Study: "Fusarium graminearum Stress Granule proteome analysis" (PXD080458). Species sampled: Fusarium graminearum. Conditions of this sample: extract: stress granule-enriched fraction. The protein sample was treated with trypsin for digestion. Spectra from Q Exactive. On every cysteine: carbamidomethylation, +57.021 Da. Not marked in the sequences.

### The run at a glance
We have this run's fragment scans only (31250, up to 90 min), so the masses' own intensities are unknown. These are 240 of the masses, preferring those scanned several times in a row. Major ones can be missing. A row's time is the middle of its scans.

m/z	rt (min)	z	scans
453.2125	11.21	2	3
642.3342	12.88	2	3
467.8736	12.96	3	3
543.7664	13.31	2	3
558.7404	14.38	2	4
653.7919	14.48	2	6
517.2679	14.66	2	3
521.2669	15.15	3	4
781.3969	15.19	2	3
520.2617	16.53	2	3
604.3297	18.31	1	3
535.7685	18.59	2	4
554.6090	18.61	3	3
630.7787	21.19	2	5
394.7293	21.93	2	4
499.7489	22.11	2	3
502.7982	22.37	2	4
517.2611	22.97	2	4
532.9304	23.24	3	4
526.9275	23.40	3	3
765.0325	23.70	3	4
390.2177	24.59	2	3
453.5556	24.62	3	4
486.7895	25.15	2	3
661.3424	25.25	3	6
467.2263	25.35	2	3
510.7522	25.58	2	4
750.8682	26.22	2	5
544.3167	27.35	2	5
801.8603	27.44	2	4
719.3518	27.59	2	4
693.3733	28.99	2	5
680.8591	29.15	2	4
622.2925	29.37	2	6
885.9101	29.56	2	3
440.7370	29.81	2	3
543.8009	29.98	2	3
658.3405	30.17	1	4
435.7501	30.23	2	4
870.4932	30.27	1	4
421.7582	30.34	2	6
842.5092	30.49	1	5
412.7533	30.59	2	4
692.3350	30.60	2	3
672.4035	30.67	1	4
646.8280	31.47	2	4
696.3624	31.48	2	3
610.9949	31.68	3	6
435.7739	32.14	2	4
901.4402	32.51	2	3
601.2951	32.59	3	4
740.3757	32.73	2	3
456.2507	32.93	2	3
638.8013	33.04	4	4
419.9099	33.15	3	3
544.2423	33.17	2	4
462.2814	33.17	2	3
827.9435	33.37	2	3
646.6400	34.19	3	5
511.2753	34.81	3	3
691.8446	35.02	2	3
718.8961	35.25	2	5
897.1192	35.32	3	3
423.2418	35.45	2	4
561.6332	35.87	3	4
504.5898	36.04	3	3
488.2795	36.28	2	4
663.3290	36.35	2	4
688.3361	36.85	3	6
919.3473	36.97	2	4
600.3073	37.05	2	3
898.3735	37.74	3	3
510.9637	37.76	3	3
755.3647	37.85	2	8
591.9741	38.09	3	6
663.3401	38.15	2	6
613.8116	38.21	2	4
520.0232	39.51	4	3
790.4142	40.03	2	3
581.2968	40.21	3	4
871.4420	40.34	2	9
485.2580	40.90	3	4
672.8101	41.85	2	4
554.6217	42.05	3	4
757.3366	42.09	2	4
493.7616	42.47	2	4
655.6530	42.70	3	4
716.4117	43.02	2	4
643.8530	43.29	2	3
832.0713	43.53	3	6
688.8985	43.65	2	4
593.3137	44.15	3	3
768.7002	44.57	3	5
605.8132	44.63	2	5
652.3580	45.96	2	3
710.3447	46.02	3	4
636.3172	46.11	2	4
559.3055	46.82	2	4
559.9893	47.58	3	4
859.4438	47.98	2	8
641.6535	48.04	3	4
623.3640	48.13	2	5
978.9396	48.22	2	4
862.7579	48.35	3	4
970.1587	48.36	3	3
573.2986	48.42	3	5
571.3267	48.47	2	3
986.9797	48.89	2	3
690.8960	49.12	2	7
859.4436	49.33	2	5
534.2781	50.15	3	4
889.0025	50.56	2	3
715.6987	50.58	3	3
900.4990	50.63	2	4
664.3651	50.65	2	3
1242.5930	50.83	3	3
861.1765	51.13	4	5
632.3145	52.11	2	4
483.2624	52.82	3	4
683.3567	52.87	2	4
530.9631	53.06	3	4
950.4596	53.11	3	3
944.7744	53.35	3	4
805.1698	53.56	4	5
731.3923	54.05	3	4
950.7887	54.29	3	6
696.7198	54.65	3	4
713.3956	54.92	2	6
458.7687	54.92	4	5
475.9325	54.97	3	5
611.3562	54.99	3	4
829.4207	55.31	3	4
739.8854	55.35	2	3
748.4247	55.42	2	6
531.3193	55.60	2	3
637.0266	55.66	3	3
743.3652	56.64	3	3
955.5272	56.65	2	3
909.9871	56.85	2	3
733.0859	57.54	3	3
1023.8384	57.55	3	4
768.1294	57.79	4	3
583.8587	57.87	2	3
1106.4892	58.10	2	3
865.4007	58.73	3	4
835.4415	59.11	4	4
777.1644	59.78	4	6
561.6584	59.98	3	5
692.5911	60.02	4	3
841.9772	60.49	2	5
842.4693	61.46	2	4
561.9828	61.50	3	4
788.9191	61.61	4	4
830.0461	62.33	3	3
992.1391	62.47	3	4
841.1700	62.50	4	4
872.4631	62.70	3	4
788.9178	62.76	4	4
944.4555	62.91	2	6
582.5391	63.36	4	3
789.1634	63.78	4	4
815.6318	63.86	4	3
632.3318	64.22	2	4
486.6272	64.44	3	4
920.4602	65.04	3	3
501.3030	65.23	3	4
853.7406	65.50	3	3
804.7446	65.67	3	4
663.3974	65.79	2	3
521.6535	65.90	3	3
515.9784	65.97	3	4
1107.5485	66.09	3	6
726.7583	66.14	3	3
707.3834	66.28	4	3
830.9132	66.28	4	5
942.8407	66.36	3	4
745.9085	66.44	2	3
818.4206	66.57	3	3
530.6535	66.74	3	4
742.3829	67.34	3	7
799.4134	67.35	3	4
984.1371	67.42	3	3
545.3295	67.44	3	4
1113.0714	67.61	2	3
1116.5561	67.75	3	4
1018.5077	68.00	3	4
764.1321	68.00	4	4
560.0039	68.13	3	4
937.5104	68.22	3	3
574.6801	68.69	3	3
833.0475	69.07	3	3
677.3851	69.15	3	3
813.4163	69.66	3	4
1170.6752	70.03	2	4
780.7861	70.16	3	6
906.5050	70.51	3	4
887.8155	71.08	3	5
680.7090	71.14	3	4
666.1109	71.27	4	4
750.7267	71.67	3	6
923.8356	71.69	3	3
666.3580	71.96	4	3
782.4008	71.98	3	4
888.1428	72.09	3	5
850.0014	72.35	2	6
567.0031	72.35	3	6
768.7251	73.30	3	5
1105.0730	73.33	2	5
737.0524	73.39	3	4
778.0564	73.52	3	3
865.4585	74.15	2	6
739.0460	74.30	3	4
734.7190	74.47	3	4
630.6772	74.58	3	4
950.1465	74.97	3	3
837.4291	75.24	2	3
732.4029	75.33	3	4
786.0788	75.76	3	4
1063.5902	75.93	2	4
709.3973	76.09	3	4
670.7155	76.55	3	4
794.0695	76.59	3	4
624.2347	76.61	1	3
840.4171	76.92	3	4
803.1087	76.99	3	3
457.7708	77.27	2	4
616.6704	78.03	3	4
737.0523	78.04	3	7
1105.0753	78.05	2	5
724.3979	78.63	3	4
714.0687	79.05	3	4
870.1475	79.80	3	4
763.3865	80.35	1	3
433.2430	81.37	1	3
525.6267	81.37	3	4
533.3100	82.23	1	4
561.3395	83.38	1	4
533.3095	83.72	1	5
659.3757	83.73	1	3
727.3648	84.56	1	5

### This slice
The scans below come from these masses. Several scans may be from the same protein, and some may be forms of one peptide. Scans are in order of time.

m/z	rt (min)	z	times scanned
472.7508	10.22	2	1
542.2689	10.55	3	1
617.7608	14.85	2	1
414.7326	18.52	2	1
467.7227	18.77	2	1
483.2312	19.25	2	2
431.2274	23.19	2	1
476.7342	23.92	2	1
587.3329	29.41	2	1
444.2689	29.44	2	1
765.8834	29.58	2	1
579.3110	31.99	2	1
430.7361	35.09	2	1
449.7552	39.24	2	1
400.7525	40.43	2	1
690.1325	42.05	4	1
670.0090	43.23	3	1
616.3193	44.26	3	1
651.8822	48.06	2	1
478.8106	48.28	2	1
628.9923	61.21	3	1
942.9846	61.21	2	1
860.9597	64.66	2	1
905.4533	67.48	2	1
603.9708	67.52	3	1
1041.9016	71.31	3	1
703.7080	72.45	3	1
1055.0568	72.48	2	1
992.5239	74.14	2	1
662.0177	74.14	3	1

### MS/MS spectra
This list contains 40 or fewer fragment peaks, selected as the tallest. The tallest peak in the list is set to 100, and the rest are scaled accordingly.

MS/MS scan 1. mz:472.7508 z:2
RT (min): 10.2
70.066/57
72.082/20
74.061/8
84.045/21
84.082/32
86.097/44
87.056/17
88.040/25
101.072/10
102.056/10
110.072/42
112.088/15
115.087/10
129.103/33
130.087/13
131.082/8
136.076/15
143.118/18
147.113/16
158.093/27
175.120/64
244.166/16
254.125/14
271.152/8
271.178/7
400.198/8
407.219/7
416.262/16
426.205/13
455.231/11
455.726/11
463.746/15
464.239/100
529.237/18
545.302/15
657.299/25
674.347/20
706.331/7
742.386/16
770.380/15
Fragment annotation:
175.120 → y1+ +R
416.262 → y3+ +QL
545.302 → y4+ +E
674.347 → y5+ +E
271.152 → b2+ +NR
400.198 → b3+ +E
529.237 → b4+ +E
657.299 → b5+ +Q
770.380 → b6+ +L
158.093 → y1-NH3+
271.178 → y2-NH3+
407.219 → y6-NH3++
254.125 → b2-NH3+
87.056 → a1+
742.386 → a6+
463.746 → precursor-H2O++
464.239 → precursor-NH3++
84.045 → imm E-H2O
86.097 → imm L/I
101.072 → imm Q
102.056 → imm E
112.088 → imm R-NH3
Candidate: NREEQLR - almost certain

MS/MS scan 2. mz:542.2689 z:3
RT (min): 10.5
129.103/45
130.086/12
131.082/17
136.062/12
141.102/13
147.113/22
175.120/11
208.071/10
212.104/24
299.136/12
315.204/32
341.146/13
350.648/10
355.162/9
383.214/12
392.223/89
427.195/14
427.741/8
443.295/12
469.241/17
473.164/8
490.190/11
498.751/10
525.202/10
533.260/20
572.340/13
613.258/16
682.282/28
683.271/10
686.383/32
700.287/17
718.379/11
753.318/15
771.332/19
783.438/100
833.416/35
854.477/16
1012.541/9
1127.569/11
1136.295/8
Fragment annotation:
147.113 → y1+ +K
315.204 → y3+ +PA
443.295 → y4+ +K
572.340 → y5+ +E
686.383 → y6+ +N
783.438 → y7+ +P
392.223 → y7++
854.477 → y8+ +A
427.741 → y8++
1012.541 → y10+ +SA
1127.569 → y11+ +D
613.258 → b6+
700.287 → b7+ +S
771.332 → b8+ +A
129.103 → y1-H2O+
130.086 → y1-NH3+
383.214 → y7-H2O++
682.282 → b7-H2O+
683.271 → b7-NH3+
753.318 → b8-H2O+
141.102 → a2+
212.104 → int(PN)
299.136 → int(PNS)
341.146 → int(PNE)
427.195 → int(PNSQ)
469.241 → int(PNEK)
Candidate: APNSQDSAAPNEKPAK - almost certain

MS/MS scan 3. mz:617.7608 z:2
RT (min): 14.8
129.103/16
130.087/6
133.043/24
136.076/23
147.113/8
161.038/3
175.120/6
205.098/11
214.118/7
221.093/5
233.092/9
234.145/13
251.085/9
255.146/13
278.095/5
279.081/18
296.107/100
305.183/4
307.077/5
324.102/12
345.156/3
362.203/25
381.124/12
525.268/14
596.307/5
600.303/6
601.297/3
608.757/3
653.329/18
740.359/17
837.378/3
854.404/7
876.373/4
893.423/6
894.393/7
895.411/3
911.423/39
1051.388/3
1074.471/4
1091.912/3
Fragment annotation:
147.113 → y1+ +K
234.145 → y2+ +S
305.183 → y3+ +A
362.203 → y4+ +G
525.268 → y5+ +Y
596.307 → y6+ +A
653.329 → y7+ +G
740.359 → y8+ +S
854.404 → y9+ +N
911.423 → y10+ +G
324.102 → b2+ +CY
381.124 → b3+ +G
129.103 → y1-H2O+
130.087 → y1-NH3+
837.378 → y9-NH3+
893.423 → y10-H2O+
894.393 → y10-NH3+
133.043 → a1+
296.107 → a2+
608.757 → precursor-H2O++
221.093 → int(YG)
136.076 → imm Y
Candidate: CYGNSGAYGASK - almost certain

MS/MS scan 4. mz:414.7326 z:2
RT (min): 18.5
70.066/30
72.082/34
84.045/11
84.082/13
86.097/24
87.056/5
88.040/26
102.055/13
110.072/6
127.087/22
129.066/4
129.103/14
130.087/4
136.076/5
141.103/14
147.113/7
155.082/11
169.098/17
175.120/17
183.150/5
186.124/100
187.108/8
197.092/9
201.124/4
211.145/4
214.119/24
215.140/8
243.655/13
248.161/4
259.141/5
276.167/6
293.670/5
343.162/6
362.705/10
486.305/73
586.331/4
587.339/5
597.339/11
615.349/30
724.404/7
Fragment annotation:
175.120 → y1+ +R
276.167 → y2+ +T
486.305 → y4+ +PI
243.655 → y4++
615.349 → y5+ +E
214.119 → b2+ +NV
343.162 → b3+ +E
259.141 → y2-NH3+
597.339 → y5-H2O+
197.092 → b2-NH3+
87.056 → a1+
186.124 → a2+
183.150 → int(PI-CO)
211.145 → int(PI)
215.140 → int(IT)
70.066 → imm P
72.082 → imm V
84.045 → imm E-H2O
86.097 → imm L/I
102.055 → imm E
Candidate: NVEPITR - almost certain

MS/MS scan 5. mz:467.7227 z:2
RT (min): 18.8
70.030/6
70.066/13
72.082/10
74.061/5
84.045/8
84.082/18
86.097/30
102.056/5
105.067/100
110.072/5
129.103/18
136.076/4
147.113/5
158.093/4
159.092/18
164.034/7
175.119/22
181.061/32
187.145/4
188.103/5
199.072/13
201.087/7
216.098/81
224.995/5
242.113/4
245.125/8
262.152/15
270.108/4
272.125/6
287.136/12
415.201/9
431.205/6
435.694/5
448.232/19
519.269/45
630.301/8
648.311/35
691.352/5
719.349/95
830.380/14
Fragment annotation:
175.119 → y1+ +R
262.152 → y2+ +S
448.232 → y3+ +W
519.269 → y4+ +A
648.311 → y5+ +E
719.349 → y6+ +A
216.098 → b2+ +SQ
287.136 → b3+ +A
158.093 → y1-NH3+
245.125 → y2-NH3+
431.205 → y3-NH3+
630.301 → y5-H2O+
830.380 → y7-NH3+
415.201 → y7-H2O++
199.072 → b2-NH3+
270.108 → b3-NH3+
188.103 → a2+
201.087 → int(AE)
272.125 → int(AEA)
84.045 → imm E-H2O
102.056 → imm E
159.092 → imm W
Candidate: SQAEAWSR - almost certain

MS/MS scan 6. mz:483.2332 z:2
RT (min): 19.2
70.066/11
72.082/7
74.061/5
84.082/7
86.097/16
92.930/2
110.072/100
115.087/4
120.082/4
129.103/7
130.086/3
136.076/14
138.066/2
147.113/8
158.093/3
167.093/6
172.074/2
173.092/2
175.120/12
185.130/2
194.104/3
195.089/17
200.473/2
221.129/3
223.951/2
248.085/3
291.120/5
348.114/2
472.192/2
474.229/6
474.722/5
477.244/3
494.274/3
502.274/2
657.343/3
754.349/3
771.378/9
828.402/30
Fragment annotation:
175.120 → y1+ +R
494.274 → y4+ +FTA
657.343 → y5+ +Y
771.378 → y6+ +N
828.402 → y7+ +G
195.089 → b2+ +HG
472.192 → b4+ +NY
158.093 → y1-NH3+
477.244 → y4-NH3+
754.349 → y6-NH3+
291.120 → b3-H2O+
167.093 → a2+
474.229 → precursor-H2O++
474.722 → precursor-NH3++
172.074 → int(GN)
173.092 → int(TA)
74.061 → imm T
110.072 → imm H
120.082 → imm F
136.076 → imm Y
Candidate: HGNYFTAR - almost certain

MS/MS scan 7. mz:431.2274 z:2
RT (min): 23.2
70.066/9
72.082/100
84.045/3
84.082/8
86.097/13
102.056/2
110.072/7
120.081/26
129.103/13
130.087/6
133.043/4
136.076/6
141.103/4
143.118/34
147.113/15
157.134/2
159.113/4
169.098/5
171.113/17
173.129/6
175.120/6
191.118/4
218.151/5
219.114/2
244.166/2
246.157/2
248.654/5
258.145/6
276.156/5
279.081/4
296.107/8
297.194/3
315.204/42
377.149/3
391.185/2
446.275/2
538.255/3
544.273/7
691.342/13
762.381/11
Fragment annotation:
147.113 → y1+ +K
218.151 → y2+ +A
315.204 → y3+ +P
544.273 → y5+ +ND
691.342 → y6+ +F
762.381 → y7+ +A
171.113 → b2+ +VA
129.103 → y1-H2O+
130.087 → y1-NH3+
297.194 → y3-H2O+
143.118 → a2+
141.103 → int(PA-CO)
169.098 → int(PA)
191.118 → int(AF-CO)
219.114 → int(AF)
377.149 → int(FND)
70.066 → imm P
72.082 → imm V
84.082 → imm K-NH3
120.081 → imm F
Candidate: VAFNDPAK - almost certain

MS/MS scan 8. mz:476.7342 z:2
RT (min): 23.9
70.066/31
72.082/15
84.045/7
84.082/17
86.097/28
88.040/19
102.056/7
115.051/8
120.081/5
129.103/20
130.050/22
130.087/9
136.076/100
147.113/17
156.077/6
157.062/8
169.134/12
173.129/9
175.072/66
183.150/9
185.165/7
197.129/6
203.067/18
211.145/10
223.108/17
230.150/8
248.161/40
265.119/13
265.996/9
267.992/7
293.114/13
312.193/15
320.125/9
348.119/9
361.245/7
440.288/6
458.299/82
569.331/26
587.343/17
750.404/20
Fragment annotation:
147.113 → y1+ +K
248.161 → y2+ +T
361.245 → y3+ +L
458.299 → y4+ +P
587.343 → y5+ +E
750.404 → y6+ +Y
203.067 → b2+ +DS
129.103 → y1-H2O+
130.087 → y1-NH3+
230.150 → y2-H2O+
440.288 → y4-H2O+
569.331 → y5-H2O+
348.119 → b3-H2O+
88.040 → a1+
175.072 → a2+
183.150 → int(PL-CO)
211.145 → int(PL)
265.119 → int(YE-CO)
293.114 → int(YE)
312.193 → int(PLT)
70.066 → imm P
84.045 → imm E-H2O
84.082 → imm K-NH3
86.097 → imm L/I
102.056 → imm E
136.076 → imm Y
Candidate: DSYEPLTK - almost certain

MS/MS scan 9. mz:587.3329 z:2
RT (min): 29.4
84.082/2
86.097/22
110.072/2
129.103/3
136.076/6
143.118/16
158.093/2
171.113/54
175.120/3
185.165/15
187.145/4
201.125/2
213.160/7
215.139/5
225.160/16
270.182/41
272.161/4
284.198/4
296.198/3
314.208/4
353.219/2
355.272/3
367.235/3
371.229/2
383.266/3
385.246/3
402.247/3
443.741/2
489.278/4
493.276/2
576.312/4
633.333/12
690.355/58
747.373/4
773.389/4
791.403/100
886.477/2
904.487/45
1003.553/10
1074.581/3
Fragment annotation:
175.120 → y1+ +R
402.247 → y4+ +GIG
489.278 → y5+ +S
576.312 → y6+ +S
633.333 → y7+ +G
690.355 → y8+ +G
791.403 → y9+ +T
904.487 → y10+ +I
1003.553 → y11+ +V
171.113 → b2+ +VA
270.182 → b3+ +V
383.266 → b4+ +I
158.093 → y1-NH3+
773.389 → y9-H2O+
886.477 → y10-H2O+
443.741 → y10-H2O++
493.276 → y11-H2O++
143.118 → a2+
355.272 → a4+
185.165 → int(VI-CO)
187.145 → int(IT-CO)
213.160 → int(VI)
215.139 → int(IT)
272.161 → int(ITG)
284.198 → int(AVI)
296.198 → int(VIT-H2O)
314.208 → int(VIT)
371.229 → int(VITG)
385.246 → int(AVIT)
86.097 → imm L/I
Candidate: VAVITGGSSGIGR - almost certain

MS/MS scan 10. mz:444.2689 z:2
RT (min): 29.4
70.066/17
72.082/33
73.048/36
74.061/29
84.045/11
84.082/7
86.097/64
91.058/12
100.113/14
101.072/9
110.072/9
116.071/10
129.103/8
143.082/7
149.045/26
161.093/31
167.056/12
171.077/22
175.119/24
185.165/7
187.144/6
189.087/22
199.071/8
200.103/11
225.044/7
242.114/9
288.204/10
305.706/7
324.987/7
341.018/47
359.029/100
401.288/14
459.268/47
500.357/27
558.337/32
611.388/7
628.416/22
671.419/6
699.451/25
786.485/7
Fragment annotation:
175.119 → y1+ +R
288.204 → y2+ +L
401.288 → y3+ +L
500.357 → y4+ +V
628.416 → y5+ +Q
699.451 → y6+ +A
786.485 → y7+ +S
189.087 → b2+ +TS
611.388 → y5-NH3+
171.077 → b2-H2O+
242.114 → b3-H2O+
74.061 → a1+
161.093 → a2+
200.103 → int(AQ)
72.082 → imm V
84.045 → imm Q-NH3
86.097 → imm L/I
101.072 → imm Q
Candidate: TSAQVLLR - almost certain

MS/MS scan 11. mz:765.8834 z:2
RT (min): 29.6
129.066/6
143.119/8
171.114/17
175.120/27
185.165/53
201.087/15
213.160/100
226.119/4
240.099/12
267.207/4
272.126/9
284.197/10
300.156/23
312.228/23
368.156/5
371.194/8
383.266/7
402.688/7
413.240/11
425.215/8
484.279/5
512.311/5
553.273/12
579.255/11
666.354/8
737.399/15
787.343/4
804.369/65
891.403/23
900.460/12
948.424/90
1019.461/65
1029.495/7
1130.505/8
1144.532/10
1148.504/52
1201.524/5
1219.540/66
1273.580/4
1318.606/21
Fragment annotation:
175.120 → y1+ +R
579.255 → y5+
804.369 → y7+ +PQ
402.688 → y7++
891.403 → y8+ +S
948.424 → y9+ +G
1019.461 → y10+ +A
1148.504 → y11+ +E
1219.540 → y12+ +A
1318.606 → y13+ +V
213.160 → b2+ +VL
312.228 → b3+ +V
383.266 → b4+ +A
512.311 → b5+ +E
787.343 → y7-NH3+
1201.524 → y12-H2O+
185.165 → a2+
129.066 → int(AG)
143.119 → int(VA-CO)
171.114 → int(VA)
201.087 → int(AE)
226.119 → int(PQ)
272.126 → int(AEA)
284.197 → int(LVA)
300.156 → int(VAE)
371.194 → int(VAEA)
413.240 → int(LVAE)
Candidate: VLVAEAGSPQGTMDR - almost certain
Looks chimeric with: EQQDEYAIQSYR, charge 2, m/z 765.35; its peaks: y3+ 425.215, y4+ 553.273, y5+ 666.354, y6+ 737.399, y7+ 900.460, y9+ 1144.532

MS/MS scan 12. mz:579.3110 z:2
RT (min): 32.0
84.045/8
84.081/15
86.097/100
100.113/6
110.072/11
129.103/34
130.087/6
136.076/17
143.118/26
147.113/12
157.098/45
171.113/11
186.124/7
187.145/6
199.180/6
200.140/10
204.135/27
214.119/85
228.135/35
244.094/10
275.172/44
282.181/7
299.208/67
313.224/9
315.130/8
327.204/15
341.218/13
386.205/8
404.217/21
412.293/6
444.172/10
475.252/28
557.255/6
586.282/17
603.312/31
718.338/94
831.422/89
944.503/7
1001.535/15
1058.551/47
Fragment annotation:
147.113 → y1+ +K
204.135 → y2+ +G
275.172 → y3+ +A
404.217 → y4+ +E
475.252 → y5+ +A
603.312 → y6+ +Q
718.338 → y7+ +D
831.422 → y8+ +L
944.503 → y9+ +L
1001.535 → y10+ +G
1058.551 → y11+ +G
157.098 → b2+ +VG
214.119 → b3+ +G
327.204 → b4+ +L
130.087 → y1-NH3+
386.205 → y4-H2O+
586.282 → y6-NH3+
129.103 → a2+
186.124 → a3+
299.208 → a4+
143.118 → int(GL-CO)
171.113 → int(GL)
228.135 → int(GGL)
244.094 → int(DQ)
315.130 → int(DQA)
341.218 → int(GGLL)
444.172 → int(DQAE)
84.045 → imm E-H2O
84.081 → imm K-NH3
86.097 → imm L/I
Candidate: VGGLLDQAEAGK - almost certain

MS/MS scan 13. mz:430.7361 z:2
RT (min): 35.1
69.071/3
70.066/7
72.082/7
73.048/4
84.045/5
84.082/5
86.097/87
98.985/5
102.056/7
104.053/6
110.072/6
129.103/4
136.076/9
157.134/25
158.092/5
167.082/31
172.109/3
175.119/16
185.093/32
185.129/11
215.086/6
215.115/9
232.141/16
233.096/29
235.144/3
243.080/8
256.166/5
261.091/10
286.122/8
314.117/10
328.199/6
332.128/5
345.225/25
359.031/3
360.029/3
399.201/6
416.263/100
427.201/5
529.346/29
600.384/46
Fragment annotation:
175.119 → y1+ +R
232.141 → y2+ +G
345.225 → y3+ +L
416.263 → y4+ +A
529.346 → y5+ +I
600.384 → y6+ +A
261.091 → b2+ +EM
332.128 → b3+ +A
158.092 → y1-NH3+
215.115 → y2-NH3+
328.199 → y3-NH3+
243.080 → b2-H2O+
314.117 → b3-H2O+
427.201 → b4-H2O+
102.056 → a1+
233.096 → a2+
157.134 → int(AI-CO)
185.129 → int(AI)
256.166 → int(AIA)
84.045 → imm E-H2O
86.097 → imm L/I
104.053 → imm M
Candidate: EMAIALGR - almost certain

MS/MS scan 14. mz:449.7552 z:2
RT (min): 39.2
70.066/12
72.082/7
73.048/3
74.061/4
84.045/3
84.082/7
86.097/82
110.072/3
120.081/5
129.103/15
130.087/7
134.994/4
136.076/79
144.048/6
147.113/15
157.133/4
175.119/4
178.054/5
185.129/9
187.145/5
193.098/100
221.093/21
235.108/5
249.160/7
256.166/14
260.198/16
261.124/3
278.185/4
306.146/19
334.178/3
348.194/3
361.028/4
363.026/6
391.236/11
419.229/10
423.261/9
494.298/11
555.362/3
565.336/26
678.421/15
Fragment annotation:
147.113 → y1+ +K
260.198 → y2+ +I
423.261 → y3+ +Y
494.298 → y4+ +A
565.336 → y5+ +A
678.421 → y6+ +L
221.093 → b2+ +GY
334.178 → b3+ +L
129.103 → y1-H2O+
130.087 → y1-NH3+
193.098 → a2+
157.133 → int(LA-CO)
185.129 → int(LA)
235.108 → int(AY)
256.166 → int(LAA)
306.146 → int(AAY)
348.194 → int(YLA)
419.229 → int(YLAA)
84.082 → imm K-NH3
86.097 → imm L/I
136.076 → imm Y
Candidate: GYLAAYIK - almost certain

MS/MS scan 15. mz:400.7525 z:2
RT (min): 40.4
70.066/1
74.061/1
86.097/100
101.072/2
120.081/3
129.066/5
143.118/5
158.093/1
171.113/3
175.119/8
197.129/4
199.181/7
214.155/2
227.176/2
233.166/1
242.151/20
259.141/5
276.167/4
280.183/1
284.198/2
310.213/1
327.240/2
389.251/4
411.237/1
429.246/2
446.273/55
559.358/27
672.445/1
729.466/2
Fragment annotation:
175.119 → y1+ +R
276.167 → y2+ +T
389.251 → y3+ +L
446.273 → y4+ +G
559.358 → y5+ +L
280.183 → y5++
672.445 → y6+ +L
729.466 → y7+ +G
129.066 → b2+ +AG
242.151 → b3+ +L
158.093 → y1-NH3+
259.141 → y2-NH3+
429.246 → y4-NH3+
101.072 → a2+
214.155 → a3+
143.118 → int(GL-CO)
171.113 → int(GL)
199.181 → int(LL-CO)
227.176 → int(LL)
284.198 → int(GLL)
74.061 → imm T
86.097 → imm L/I
Candidate: AGLLGLTR - almost certain

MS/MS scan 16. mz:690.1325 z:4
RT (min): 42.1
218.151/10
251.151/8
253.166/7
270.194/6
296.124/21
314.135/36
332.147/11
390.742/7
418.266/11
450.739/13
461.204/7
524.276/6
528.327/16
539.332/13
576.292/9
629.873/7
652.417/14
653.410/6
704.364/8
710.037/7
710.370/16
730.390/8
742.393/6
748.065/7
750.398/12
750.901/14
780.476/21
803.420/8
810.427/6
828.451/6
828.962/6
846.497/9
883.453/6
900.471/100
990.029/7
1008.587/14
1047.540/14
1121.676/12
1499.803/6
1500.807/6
Fragment annotation:
218.151 → y2+ +AK
418.266 → y4+ +SL
846.497 → y8+
1499.803 → y13+
750.398 → y13++
270.194 → b2+ +IR
539.332 → b5+ +PAT
652.417 → b6+ +L
780.476 → b7+ +Q
390.742 → b7++
1008.587 → b9+ +VE
1121.676 → b10+ +L
629.873 → b11++ +H
828.451 → b14++ +PYH
710.037 → b18+++
810.427 → y14-NH3++
253.166 → b2-NH3+
710.370 → b18+++ isotope
750.901 → y13++ isotope
1500.807 → y13+ isotope
Candidate: IRPATLQVELHPYHQQSELVSLAK - almost certain

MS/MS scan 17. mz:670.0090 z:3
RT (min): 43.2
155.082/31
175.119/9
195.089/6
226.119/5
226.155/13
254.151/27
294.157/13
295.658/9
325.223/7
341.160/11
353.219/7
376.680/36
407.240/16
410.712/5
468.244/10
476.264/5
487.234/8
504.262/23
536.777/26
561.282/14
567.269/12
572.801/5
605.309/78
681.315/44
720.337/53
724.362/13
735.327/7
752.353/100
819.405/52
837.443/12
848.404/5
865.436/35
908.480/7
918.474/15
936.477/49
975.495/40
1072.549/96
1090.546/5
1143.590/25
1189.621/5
Fragment annotation:
175.119 → y1+ +R
504.262 → y4+ +PMT
605.309 → y5+ +T
720.337 → y6+ +D
819.405 → y7+ +V
918.474 → y8+ +V
975.495 → y9+ +G
1072.549 → y10+ +P
536.777 → y10++
1143.590 → y11+ +A
195.089 → b2+ +HG
294.157 → b3+ +V
407.240 → b4+ +L
567.269 → b5+ +C
681.315 → b6+ +N
341.160 → b6++
752.353 → b7+ +A
376.680 → b7++
865.436 → b8+ +I
936.477 → b9+ +A
1090.546 → b11+ +PG
1189.621 → b12+ +V
487.234 → y4-NH3+
735.327 → b7-NH3+
848.404 → b8-NH3+
724.362 → a7+
837.443 → a8+
908.480 → a9+
155.082 → int(PG)
226.119 → int(APG)
254.151 → int(PGV)
353.219 → int(AIAP)
468.244 → int(PGVVD)
Candidate: HGVLCNAIAPGVVDTPMTR - almost certain

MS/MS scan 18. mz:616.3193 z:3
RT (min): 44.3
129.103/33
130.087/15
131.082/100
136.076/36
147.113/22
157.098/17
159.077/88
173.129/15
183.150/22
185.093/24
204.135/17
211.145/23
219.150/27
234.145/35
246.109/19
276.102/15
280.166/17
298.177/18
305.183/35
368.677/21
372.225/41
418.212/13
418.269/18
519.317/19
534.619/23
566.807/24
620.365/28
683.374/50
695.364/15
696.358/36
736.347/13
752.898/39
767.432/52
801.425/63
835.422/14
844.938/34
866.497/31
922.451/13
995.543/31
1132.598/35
Fragment annotation:
147.113 → y1+ +K
234.145 → y2+ +S
305.183 → y3+ +A
418.269 → y4+ +L
519.317 → y5+ +T
620.365 → y6+ +T
767.432 → y7+ +F
866.497 → y8+ +V
995.543 → y9+ +E
1132.598 → y10+ +H
566.807 → y10++
696.358 → y12++ +MQ
752.898 → y13++ +L
801.425 → y14++ +P
534.619 → y14+++
844.938 → y15++ +S
159.077 → b2+ +SA
246.109 → b3+ +S
129.103 → y1-H2O+
130.087 → y1-NH3+
131.082 → a2+
157.098 → int(SP-CO)
183.150 → int(PL-CO)
185.093 → int(SP)
211.145 → int(PL)
280.166 → int(SPL-H2O)
298.177 → int(SPL)
736.347 → int(PLMQHE)
Candidate: SASPLMQHEVFTTLASK - almost certain

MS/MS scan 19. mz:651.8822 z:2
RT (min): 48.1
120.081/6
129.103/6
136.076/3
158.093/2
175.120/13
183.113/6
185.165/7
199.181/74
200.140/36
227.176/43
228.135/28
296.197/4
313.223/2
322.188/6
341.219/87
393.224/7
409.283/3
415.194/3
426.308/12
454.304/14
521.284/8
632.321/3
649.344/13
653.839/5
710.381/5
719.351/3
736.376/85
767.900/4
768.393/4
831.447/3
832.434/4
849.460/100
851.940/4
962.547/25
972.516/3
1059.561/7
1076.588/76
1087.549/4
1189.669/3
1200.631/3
Fragment annotation:
175.120 → y1+ +R
322.188 → y2+ +F
393.224 → y3+ +A
521.284 → y4+ +Q
649.344 → y5+ +Q
736.376 → y6+ +S
849.460 → y7+ +I
962.547 → y8+ +I
1076.588 → y9+ +N
1189.669 → y10+ +I
227.176 → b2+ +II
341.219 → b3+ +N
454.304 → b4+ +I
158.093 → y1-NH3+
632.321 → y5-NH3+
719.351 → y6-NH3+
831.447 → y7-H2O+
832.434 → y7-NH3+
1059.561 → y9-NH3+
199.181 → a2+
313.223 → a3+
426.308 → a4+
200.140 → int(IN-CO)
228.135 → int(IN)
415.194 → int(SQQA)
120.081 → imm F
Candidate: IINIISQQAFR - almost certain

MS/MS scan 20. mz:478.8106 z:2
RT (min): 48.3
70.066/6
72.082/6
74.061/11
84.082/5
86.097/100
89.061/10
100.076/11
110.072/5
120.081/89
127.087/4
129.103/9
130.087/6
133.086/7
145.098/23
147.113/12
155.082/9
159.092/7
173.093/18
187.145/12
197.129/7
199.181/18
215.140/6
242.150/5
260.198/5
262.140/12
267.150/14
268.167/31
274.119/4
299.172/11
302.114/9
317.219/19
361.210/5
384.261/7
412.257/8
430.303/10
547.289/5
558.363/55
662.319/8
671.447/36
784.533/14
Fragment annotation:
147.113 → y1+ +K
260.198 → y2+ +L
317.219 → y3+ +G
430.303 → y4+ +I
558.363 → y6+ +GA
671.447 → y7+ +I
784.533 → y8+ +L
173.093 → b2+ +AT
129.103 → y1-H2O+
130.087 → y1-NH3+
155.082 → b2-H2O+
268.167 → b3-H2O+
145.098 → a2+
187.145 → int(TL-CO)
197.129 → int(TL-H2O)
215.140 → int(TL)
242.150 → int(IGA)
299.172 → int(GAIG)
74.061 → imm T
84.082 → imm K-NH3
86.097 → imm L/I
Candidate: ATLIGAIGLK - almost certain

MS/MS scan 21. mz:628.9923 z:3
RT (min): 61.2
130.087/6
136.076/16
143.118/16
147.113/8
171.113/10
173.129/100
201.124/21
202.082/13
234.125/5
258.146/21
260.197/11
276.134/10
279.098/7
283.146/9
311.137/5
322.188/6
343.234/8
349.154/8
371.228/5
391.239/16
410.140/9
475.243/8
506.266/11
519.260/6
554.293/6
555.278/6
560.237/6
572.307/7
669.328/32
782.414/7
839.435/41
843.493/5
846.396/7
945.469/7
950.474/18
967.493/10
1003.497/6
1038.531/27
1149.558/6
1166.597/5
Fragment annotation:
147.113 → y1+ +K
260.197 → y2+ +L
391.239 → y3+ +M
506.266 → y4+ +D
669.328 → y5+ +Y
782.414 → y6+ +I
839.435 → y7+ +G
967.493 → y8+ +Q
1038.531 → y9+ +A
1166.597 → y10+ +Q
201.124 → b2+ +SI
258.146 → b3+ +G
371.228 → b4+ +I
572.307 → b6+ +SN
130.087 → y1-NH3+
950.474 → y8-NH3+
475.243 → y8-H2O++
1149.558 → y10-NH3+
554.293 → b6-H2O+
555.278 → b6-NH3+
173.129 → a2+
343.234 → a4+
143.118 → int(IG-CO)
171.113 → int(IG)
202.082 → int(SN)
276.134 → int(FQ)
279.098 → int(YD)
349.154 → int(SNF)
410.140 → int(YDM)
136.076 → imm Y
Candidate: SIGISNFQAQGIYDMLK - highly likely

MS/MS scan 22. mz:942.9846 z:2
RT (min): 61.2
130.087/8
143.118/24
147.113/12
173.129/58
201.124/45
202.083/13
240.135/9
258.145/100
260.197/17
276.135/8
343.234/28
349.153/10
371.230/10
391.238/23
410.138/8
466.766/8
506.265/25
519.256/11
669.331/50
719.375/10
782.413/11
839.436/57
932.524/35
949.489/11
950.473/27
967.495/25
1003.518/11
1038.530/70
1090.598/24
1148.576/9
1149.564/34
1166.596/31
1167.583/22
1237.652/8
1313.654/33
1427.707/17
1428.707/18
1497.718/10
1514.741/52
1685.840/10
Same neutral mass as scan 21, at another charge and at about the same time. Recurring here: scan 21's y3+, y4+, y5+, y6+, y7+, y8+, y9+ and y10+.
Fragment annotation:
147.113 → y1+ +K
260.197 → y2+ +L
391.238 → y3+ +M
506.265 → y4+ +D
669.331 → y5+ +Y
782.413 → y6+ +I
839.436 → y7+ +G
967.495 → y8+ +Q
1038.530 → y9+ +A
1166.596 → y10+ +Q
1313.654 → y11+ +F
1427.707 → y12+ +N
1514.741 → y13+ +S
201.124 → b2+ +SI
258.145 → b3+ +G
371.230 → b4+ +I
719.375 → b7+ +SNF
130.087 → y1-NH3+
949.489 → y8-H2O+
950.473 → y8-NH3+
1148.576 → y10-H2O+
1149.564 → y10-NH3+
1497.718 → y13-NH3+
240.135 → b3-H2O+
173.129 → a2+
343.234 → a4+
202.083 → int(SN)
276.135 → int(FQ)
349.153 → int(SNF)
410.138 → int(YDM)
1428.707 → y12+ isotope
Candidate: SIGISNFQAQGIYDMLK - almost certain

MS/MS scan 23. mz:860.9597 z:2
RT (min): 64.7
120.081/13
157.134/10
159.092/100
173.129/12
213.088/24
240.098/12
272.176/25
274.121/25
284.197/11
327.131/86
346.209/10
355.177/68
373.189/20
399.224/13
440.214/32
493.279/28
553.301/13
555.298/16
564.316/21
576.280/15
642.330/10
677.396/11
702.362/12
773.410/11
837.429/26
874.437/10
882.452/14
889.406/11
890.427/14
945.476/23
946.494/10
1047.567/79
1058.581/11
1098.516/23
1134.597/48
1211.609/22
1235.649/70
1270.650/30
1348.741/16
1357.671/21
Fragment annotation:
346.209 → y3+ +AQK
493.279 → y4+ +F
564.316 → y5+ +A
677.396 → y6+ +L
837.429 → y7+ +C
1047.567 → y9+ +PI
1134.597 → y10+ +S
1235.649 → y11+ +T
1348.741 → y12+ +I
373.189 → b3+ +VSW
355.177 → b3-H2O+
274.121 → int(SW)
399.224 → int(ITSP)
555.298 → int(PICLA)
702.362 → int(PICLAF)
120.081 → imm F
159.092 → imm W
Candidate: VSWITSPICLAFAQK - almost certain

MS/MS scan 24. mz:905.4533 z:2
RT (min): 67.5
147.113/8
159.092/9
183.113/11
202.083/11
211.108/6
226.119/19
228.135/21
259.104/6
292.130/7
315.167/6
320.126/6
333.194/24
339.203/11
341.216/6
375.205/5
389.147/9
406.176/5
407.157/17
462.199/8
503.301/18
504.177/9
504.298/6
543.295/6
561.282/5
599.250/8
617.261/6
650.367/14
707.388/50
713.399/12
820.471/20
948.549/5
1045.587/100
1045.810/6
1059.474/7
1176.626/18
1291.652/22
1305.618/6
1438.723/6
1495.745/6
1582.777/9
Fragment annotation:
147.113 → y1+ +K
333.194 → y2+ +W
503.301 → y4+ +GL
650.367 → y5+ +F
707.388 → y6+ +G
820.471 → y7+ +I
1045.587 → y9+ +PQ
1176.626 → y10+ +M
1291.652 → y11+ +D
1438.723 → y12+ +F
1495.745 → y13+ +G
1582.777 → y14+ +S
228.135 → b2+ +LN
315.167 → b3+ +S
211.108 → b2-NH3+
617.261 → b6-NH3+
202.083 → int(NS)
226.119 → int(PQ)
259.104 → int(NSG)
292.130 → int(SGF)
320.126 → int(GFD)
339.203 → int(PQI)
375.205 → int(IGFG)
406.176 → int(NSGF)
407.157 → int(SGFD)
543.295 → int(PQIGF)
159.092 → imm W
Candidate: LNSGFDMPQIGFGLWK - almost certain

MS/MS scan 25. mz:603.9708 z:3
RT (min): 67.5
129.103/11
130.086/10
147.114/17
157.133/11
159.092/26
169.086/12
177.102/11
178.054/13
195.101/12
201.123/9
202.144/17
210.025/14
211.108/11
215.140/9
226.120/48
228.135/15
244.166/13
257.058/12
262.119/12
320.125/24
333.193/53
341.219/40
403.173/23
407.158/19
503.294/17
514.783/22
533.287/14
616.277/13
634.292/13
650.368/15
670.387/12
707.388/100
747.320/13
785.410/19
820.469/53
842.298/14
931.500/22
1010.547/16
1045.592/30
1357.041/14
Same neutral mass as scan 24, at another charge and at about the same time. Recurring here: that scan's b2+, y1+, y2+, y4+, y5+, y6+, y7+ and y9+.
Fragment annotation:
147.114 → y1+ +K
333.193 → y2+ +W
503.294 → y4+ +GL
650.368 → y5+ +F
707.388 → y6+ +G
820.469 → y7+ +I
1045.592 → y9+ +PQ
228.135 → b2+ +LN
634.292 → b6+
129.103 → y1-H2O+
130.086 → y1-NH3+
931.500 → y8-NH3+
514.783 → y9-NH3++
211.108 → b2-NH3+
616.277 → b6-H2O+
747.320 → b7-H2O+
226.120 → int(PQ)
262.119 → int(GFG)
320.125 → int(GFD)
407.158 → int(SGFD)
159.092 → imm W
Candidate: LNSGFDMPQIGFGLWK - almost certain

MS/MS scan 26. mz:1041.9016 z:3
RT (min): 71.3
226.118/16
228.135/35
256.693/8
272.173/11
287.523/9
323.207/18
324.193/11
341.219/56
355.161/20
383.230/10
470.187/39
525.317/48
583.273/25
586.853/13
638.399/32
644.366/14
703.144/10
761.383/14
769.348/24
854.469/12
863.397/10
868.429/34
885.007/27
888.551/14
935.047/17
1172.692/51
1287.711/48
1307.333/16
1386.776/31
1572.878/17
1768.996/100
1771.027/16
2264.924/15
Fragment annotation: -
Candidate: unassigned

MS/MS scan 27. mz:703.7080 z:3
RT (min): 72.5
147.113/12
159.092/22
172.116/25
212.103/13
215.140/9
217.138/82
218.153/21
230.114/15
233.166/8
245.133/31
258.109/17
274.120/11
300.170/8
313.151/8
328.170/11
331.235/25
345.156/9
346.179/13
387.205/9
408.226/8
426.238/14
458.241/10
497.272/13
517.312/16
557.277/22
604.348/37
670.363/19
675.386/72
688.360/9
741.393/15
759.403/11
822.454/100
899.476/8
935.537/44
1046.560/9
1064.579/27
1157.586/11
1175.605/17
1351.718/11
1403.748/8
Fragment annotation:
147.113 → y1+ +K
218.153 → y2+ +A
331.235 → y3+ +L
517.312 → y4+ +W
604.348 → y5+ +S
675.386 → y6+ +A
822.454 → y7+ +F
935.537 → y8+ +L
1064.579 → y9+ +E
245.133 → b2+ +ML
346.179 → b3+ +T
759.403 → b8+
1046.560 → y9-H2O+
1175.605 → y10-NH3+
1403.748 → y13-H2O+
328.170 → b3-H2O+
557.277 → b6-H2O+
670.363 → b7-H2O+
741.393 → b8-H2O+
899.476 → b10-H2O+
217.138 → a2+
212.103 → int(TQ-H2O)
215.140 → int(LT)
230.114 → int(TQ)
258.109 → int(QE)
274.120 → int(SW)
300.170 → int(WL)
345.156 → int(ASW)
387.205 → int(SWL)
458.241 → int(ASWL)
159.092 → imm W
Candidate: MLTAGTLAGTQELFASWLAK - almost certain

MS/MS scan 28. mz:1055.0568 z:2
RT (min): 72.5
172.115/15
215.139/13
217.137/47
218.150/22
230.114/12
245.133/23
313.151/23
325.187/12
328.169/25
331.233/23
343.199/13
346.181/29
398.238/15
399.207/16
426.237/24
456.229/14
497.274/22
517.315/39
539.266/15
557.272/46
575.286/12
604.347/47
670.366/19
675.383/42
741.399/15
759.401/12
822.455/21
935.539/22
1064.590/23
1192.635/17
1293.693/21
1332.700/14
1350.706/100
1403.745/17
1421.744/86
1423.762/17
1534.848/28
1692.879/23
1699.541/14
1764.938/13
Same neutral mass as scan 27, at another charge and at about the same time. Recurring here: that scan's y2+, y3+, y4+, y5+, y6+, y7+, y8+ and y9+.
Fragment annotation:
218.150 → y2+ +AK
331.233 → y3+ +L
517.315 → y4+ +W
604.347 → y5+ +S
675.383 → y6+ +A
822.455 → y7+ +F
935.539 → y8+ +L
1064.590 → y9+ +E
1192.635 → y10+ +Q
1293.693 → y11+ +T
1350.706 → y12+ +G
1421.744 → y13+ +A
1534.848 → y14+ +L
1692.879 → y16+ +GT
245.133 → b2+ +ML
346.181 → b3+ +T
575.286 → b6+ +AGT
759.401 → b8+ +LA
1332.700 → y12-H2O+
1403.745 → y13-H2O+
328.169 → b3-H2O+
399.207 → b4-H2O+
456.229 → b5-H2O+
557.272 → b6-H2O+
670.366 → b7-H2O+
741.399 → b8-H2O+
217.137 → a2+
215.139 → int(LT)
230.114 → int(TQ)
343.199 → int(LTAG)
Candidate: MLTAGTLAGTQELFASWLAK - almost certain

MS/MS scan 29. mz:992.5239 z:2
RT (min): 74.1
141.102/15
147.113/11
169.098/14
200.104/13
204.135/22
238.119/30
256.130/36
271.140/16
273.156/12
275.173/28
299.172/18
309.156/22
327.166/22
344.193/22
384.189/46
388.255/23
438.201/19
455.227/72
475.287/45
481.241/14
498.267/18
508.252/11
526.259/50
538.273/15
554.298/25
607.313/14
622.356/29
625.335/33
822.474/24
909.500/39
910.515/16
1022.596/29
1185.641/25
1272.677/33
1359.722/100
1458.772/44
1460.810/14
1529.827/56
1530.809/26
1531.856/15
Fragment annotation:
147.113 → y1+ +K
204.135 → y2+ +G
275.173 → y3+ +A
388.255 → y4+ +L
475.287 → y5+ +S
622.356 → y6+ +F
822.474 → y8+ +SL
909.500 → y9+ +S
1022.596 → y10+ +L
1185.641 → y11+ +Y
1272.677 → y12+ +S
1359.722 → y13+ +S
1458.772 → y14+ +V
1529.827 → y15+ +A
169.098 → b2+ +AP
256.130 → b3+ +S
327.166 → b4+ +A
455.227 → b5+ +Q
526.259 → b6+ +A
625.335 → b7+ +V
238.119 → b3-H2O+
309.156 → b4-H2O+
438.201 → b5-NH3+
508.252 → b6-H2O+
607.313 → b7-H2O+
141.102 → a2+
299.172 → a4+
498.267 → a6+
200.104 → int(AQ)
271.140 → int(AQA)
384.189 → int(PSAQ)
Candidate: APSAQAVSSYLSSLFSLAGK - almost certain

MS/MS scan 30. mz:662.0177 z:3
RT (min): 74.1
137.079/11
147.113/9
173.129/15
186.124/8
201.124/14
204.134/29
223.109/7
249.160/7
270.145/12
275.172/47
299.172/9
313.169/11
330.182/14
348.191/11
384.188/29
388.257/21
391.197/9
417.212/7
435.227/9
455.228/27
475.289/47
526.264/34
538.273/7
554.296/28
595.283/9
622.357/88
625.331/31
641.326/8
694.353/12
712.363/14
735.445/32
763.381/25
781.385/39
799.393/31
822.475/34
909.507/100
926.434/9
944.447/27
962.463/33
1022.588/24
Same neutral mass as scan 29, at another charge and at about the same time. The peaks in common include scan 29's y2+, y3+, y4+, y5+, y6+, y8+, y9+ and y10+.
Fragment annotation:
147.113 → y1+ +K
204.134 → y2+ +G
275.172 → y3+ +A
388.257 → y4+ +L
475.289 → y5+ +S
622.357 → y6+ +F
735.445 → y7+ +L
822.475 → y8+ +S
909.507 → y9+ +S
1022.588 → y10+ +L
455.228 → b5+
526.264 → b6+ +A
625.331 → b7+ +V
712.363 → b8+ +S
799.393 → b9+ +S
962.463 → b10+ +Y
186.124 → y2-H2O+
694.353 → b8-H2O+
781.385 → b9-H2O+
944.447 → b10-H2O+
173.129 → int(LS-CO)
201.124 → int(LS)
299.172 → int(QAV)
330.182 → int(SLF-H2O)
348.191 → int(SLF)
384.188 → int(PSAQ)
435.227 → int(SSLF)
554.296 → int(PSAQAV)
Candidate: APSAQAVSSYLSSLFSLAGK - almost certain

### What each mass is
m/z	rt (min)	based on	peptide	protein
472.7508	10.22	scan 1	NREEQLR	Uncharacterized protein (A0A2H3HF27)
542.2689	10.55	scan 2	APNSQDSAAPNEKPAK	Uncharacterized protein (A0A2H3HF27)
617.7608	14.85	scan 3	CYGNSGAYGASK	Ketoreductase domain-containing protein (A0A2H3FU03)
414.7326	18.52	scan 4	NVEPITR	NADP-dependent oxidoreductase domain-containing protein (A0A2H3GEX1)
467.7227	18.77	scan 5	SQAEAWSR	Ketoreductase domain-containing protein (A0A2H3FU03)
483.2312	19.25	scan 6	HGNYFTAR	Integral membrane protein (A0A2H3GB62)
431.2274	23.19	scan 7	VAFNDPAK	Ketoreductase domain-containing protein (A0A2H3FU03)
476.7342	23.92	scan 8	DSYEPLTK	thioredoxin-dependent peroxiredoxin (A0A2H3FFH2)
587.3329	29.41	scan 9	VAVITGGSSGIGR	Ketoreductase domain-containing protein (A0A2H3FU03)
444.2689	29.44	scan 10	TSAQVLLR	NADP-dependent oxidoreductase domain-containing protein (A0A2H3GEX1)
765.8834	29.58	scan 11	VLVAEAGSPQGTMDR	thioredoxin-dependent peroxiredoxin (A0A2H3FFH2)
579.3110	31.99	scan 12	VGGLLDQAEAGK	Integral membrane protein (A0A2H3GB62)
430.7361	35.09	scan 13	EMAIALGR	Ketoreductase domain-containing protein (A0A2H3FU03)
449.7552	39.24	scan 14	GYLAAYIK	Integral membrane protein (A0A2H3GB62)
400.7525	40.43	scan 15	AGLLGLTR	Ketoreductase domain-containing protein (A0A2H3FU03)
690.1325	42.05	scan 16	IRPATLQVELHPYHQQSELVSLAK	NADP-dependent oxidoreductase domain-containing protein (A0A2H3GEX1)
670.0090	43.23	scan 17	HGVLCNAIAPGVVDTPMTR	Ketoreductase domain-containing protein (A0A2H3FU03)
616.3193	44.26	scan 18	SASPLMQHEVFTTLASK	NADP-dependent oxidoreductase domain-containing protein (A0A2H3GEX1)
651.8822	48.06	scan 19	IINIISQQAFR	Ketoreductase domain-containing protein (A0A2H3FU03)
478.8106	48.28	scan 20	ATLIGAIGLK	thioredoxin-dependent peroxiredoxin (A0A2H3FFH2)
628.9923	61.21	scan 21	SIGISNFQAQGIYDMLK	NADP-dependent oxidoreductase domain-containing protein (A0A2H3GEX1)
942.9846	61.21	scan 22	SIGISNFQAQGIYDMLK	NADP-dependent oxidoreductase domain-containing protein (A0A2H3GEX1)
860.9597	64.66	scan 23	VSWITSPICLAFAQK	Integral membrane protein (A0A2H3GB62)
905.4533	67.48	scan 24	LNSGFDMPQIGFGLWK	NADP-dependent oxidoreductase domain-containing protein (A0A2H3GEX1)
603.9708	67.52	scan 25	LNSGFDMPQIGFGLWK	NADP-dependent oxidoreductase domain-containing protein (A0A2H3GEX1)
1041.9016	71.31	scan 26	no label	-
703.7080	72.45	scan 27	MLTAGTLAGTQELFASWLAK	Integral membrane protein (A0A2H3GB62)
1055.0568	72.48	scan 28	MLTAGTLAGTQELFASWLAK	Integral membrane protein (A0A2H3GB62)
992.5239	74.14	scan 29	APSAQAVSSYLSSLFSLAGK	Ketoreductase domain-containing protein (A0A2H3FU03)
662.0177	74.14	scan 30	APSAQAVSSYLSSLFSLAGK	Ketoreductase domain-containing protein (A0A2H3FU03)

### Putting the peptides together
- Scans 1 and 2: 2 peptides of Uncharacterized protein (FUG_LOCUS343276, A0A2H3HF27, Gibberella zeae). These scans cover residues 49-64 and 92-98 of its 232 residues.
- Scans 3, 5, 7, 9, 13, 15, 17, 19, 29 and 30: 9 peptides of Ketoreductase domain-containing protein (FUG_LOCUS220942, A0A2H3FU03, Gibberella zeae). These scans cover residues 2-42 and 151-216 of its 264 residues.
- Scans 4, 10, 16, 18, 21, 22, 24 and 25: 6 peptides of NADP-dependent oxidoreductase domain-containing protein (FUG_LOCUS289752, A0A2H3GEX1, Gibberella zeae). These scans cover residues 9-24, 89-95, 164-180, 184-207, 234-250 and 254-261 of its 324 residues.
- Scans 6, 12, 14, 23, 27 and 28: 5 peptides of Integral membrane protein (FUG_LOCUS133119, A0A2H3GB62, Gibberella zeae). These scans cover residues 27-38, 67-74, 85-104, 109-116 and 201-215 of its 286 residues.
- Scans 8, 11 and 20: 3 peptides of thioredoxin-dependent peroxiredoxin (FUG_LOCUS34989, A0A2H3FFH2, Gibberella zeae). These scans cover residues 146-153, 188-197 and 216-230 of its 241 residues.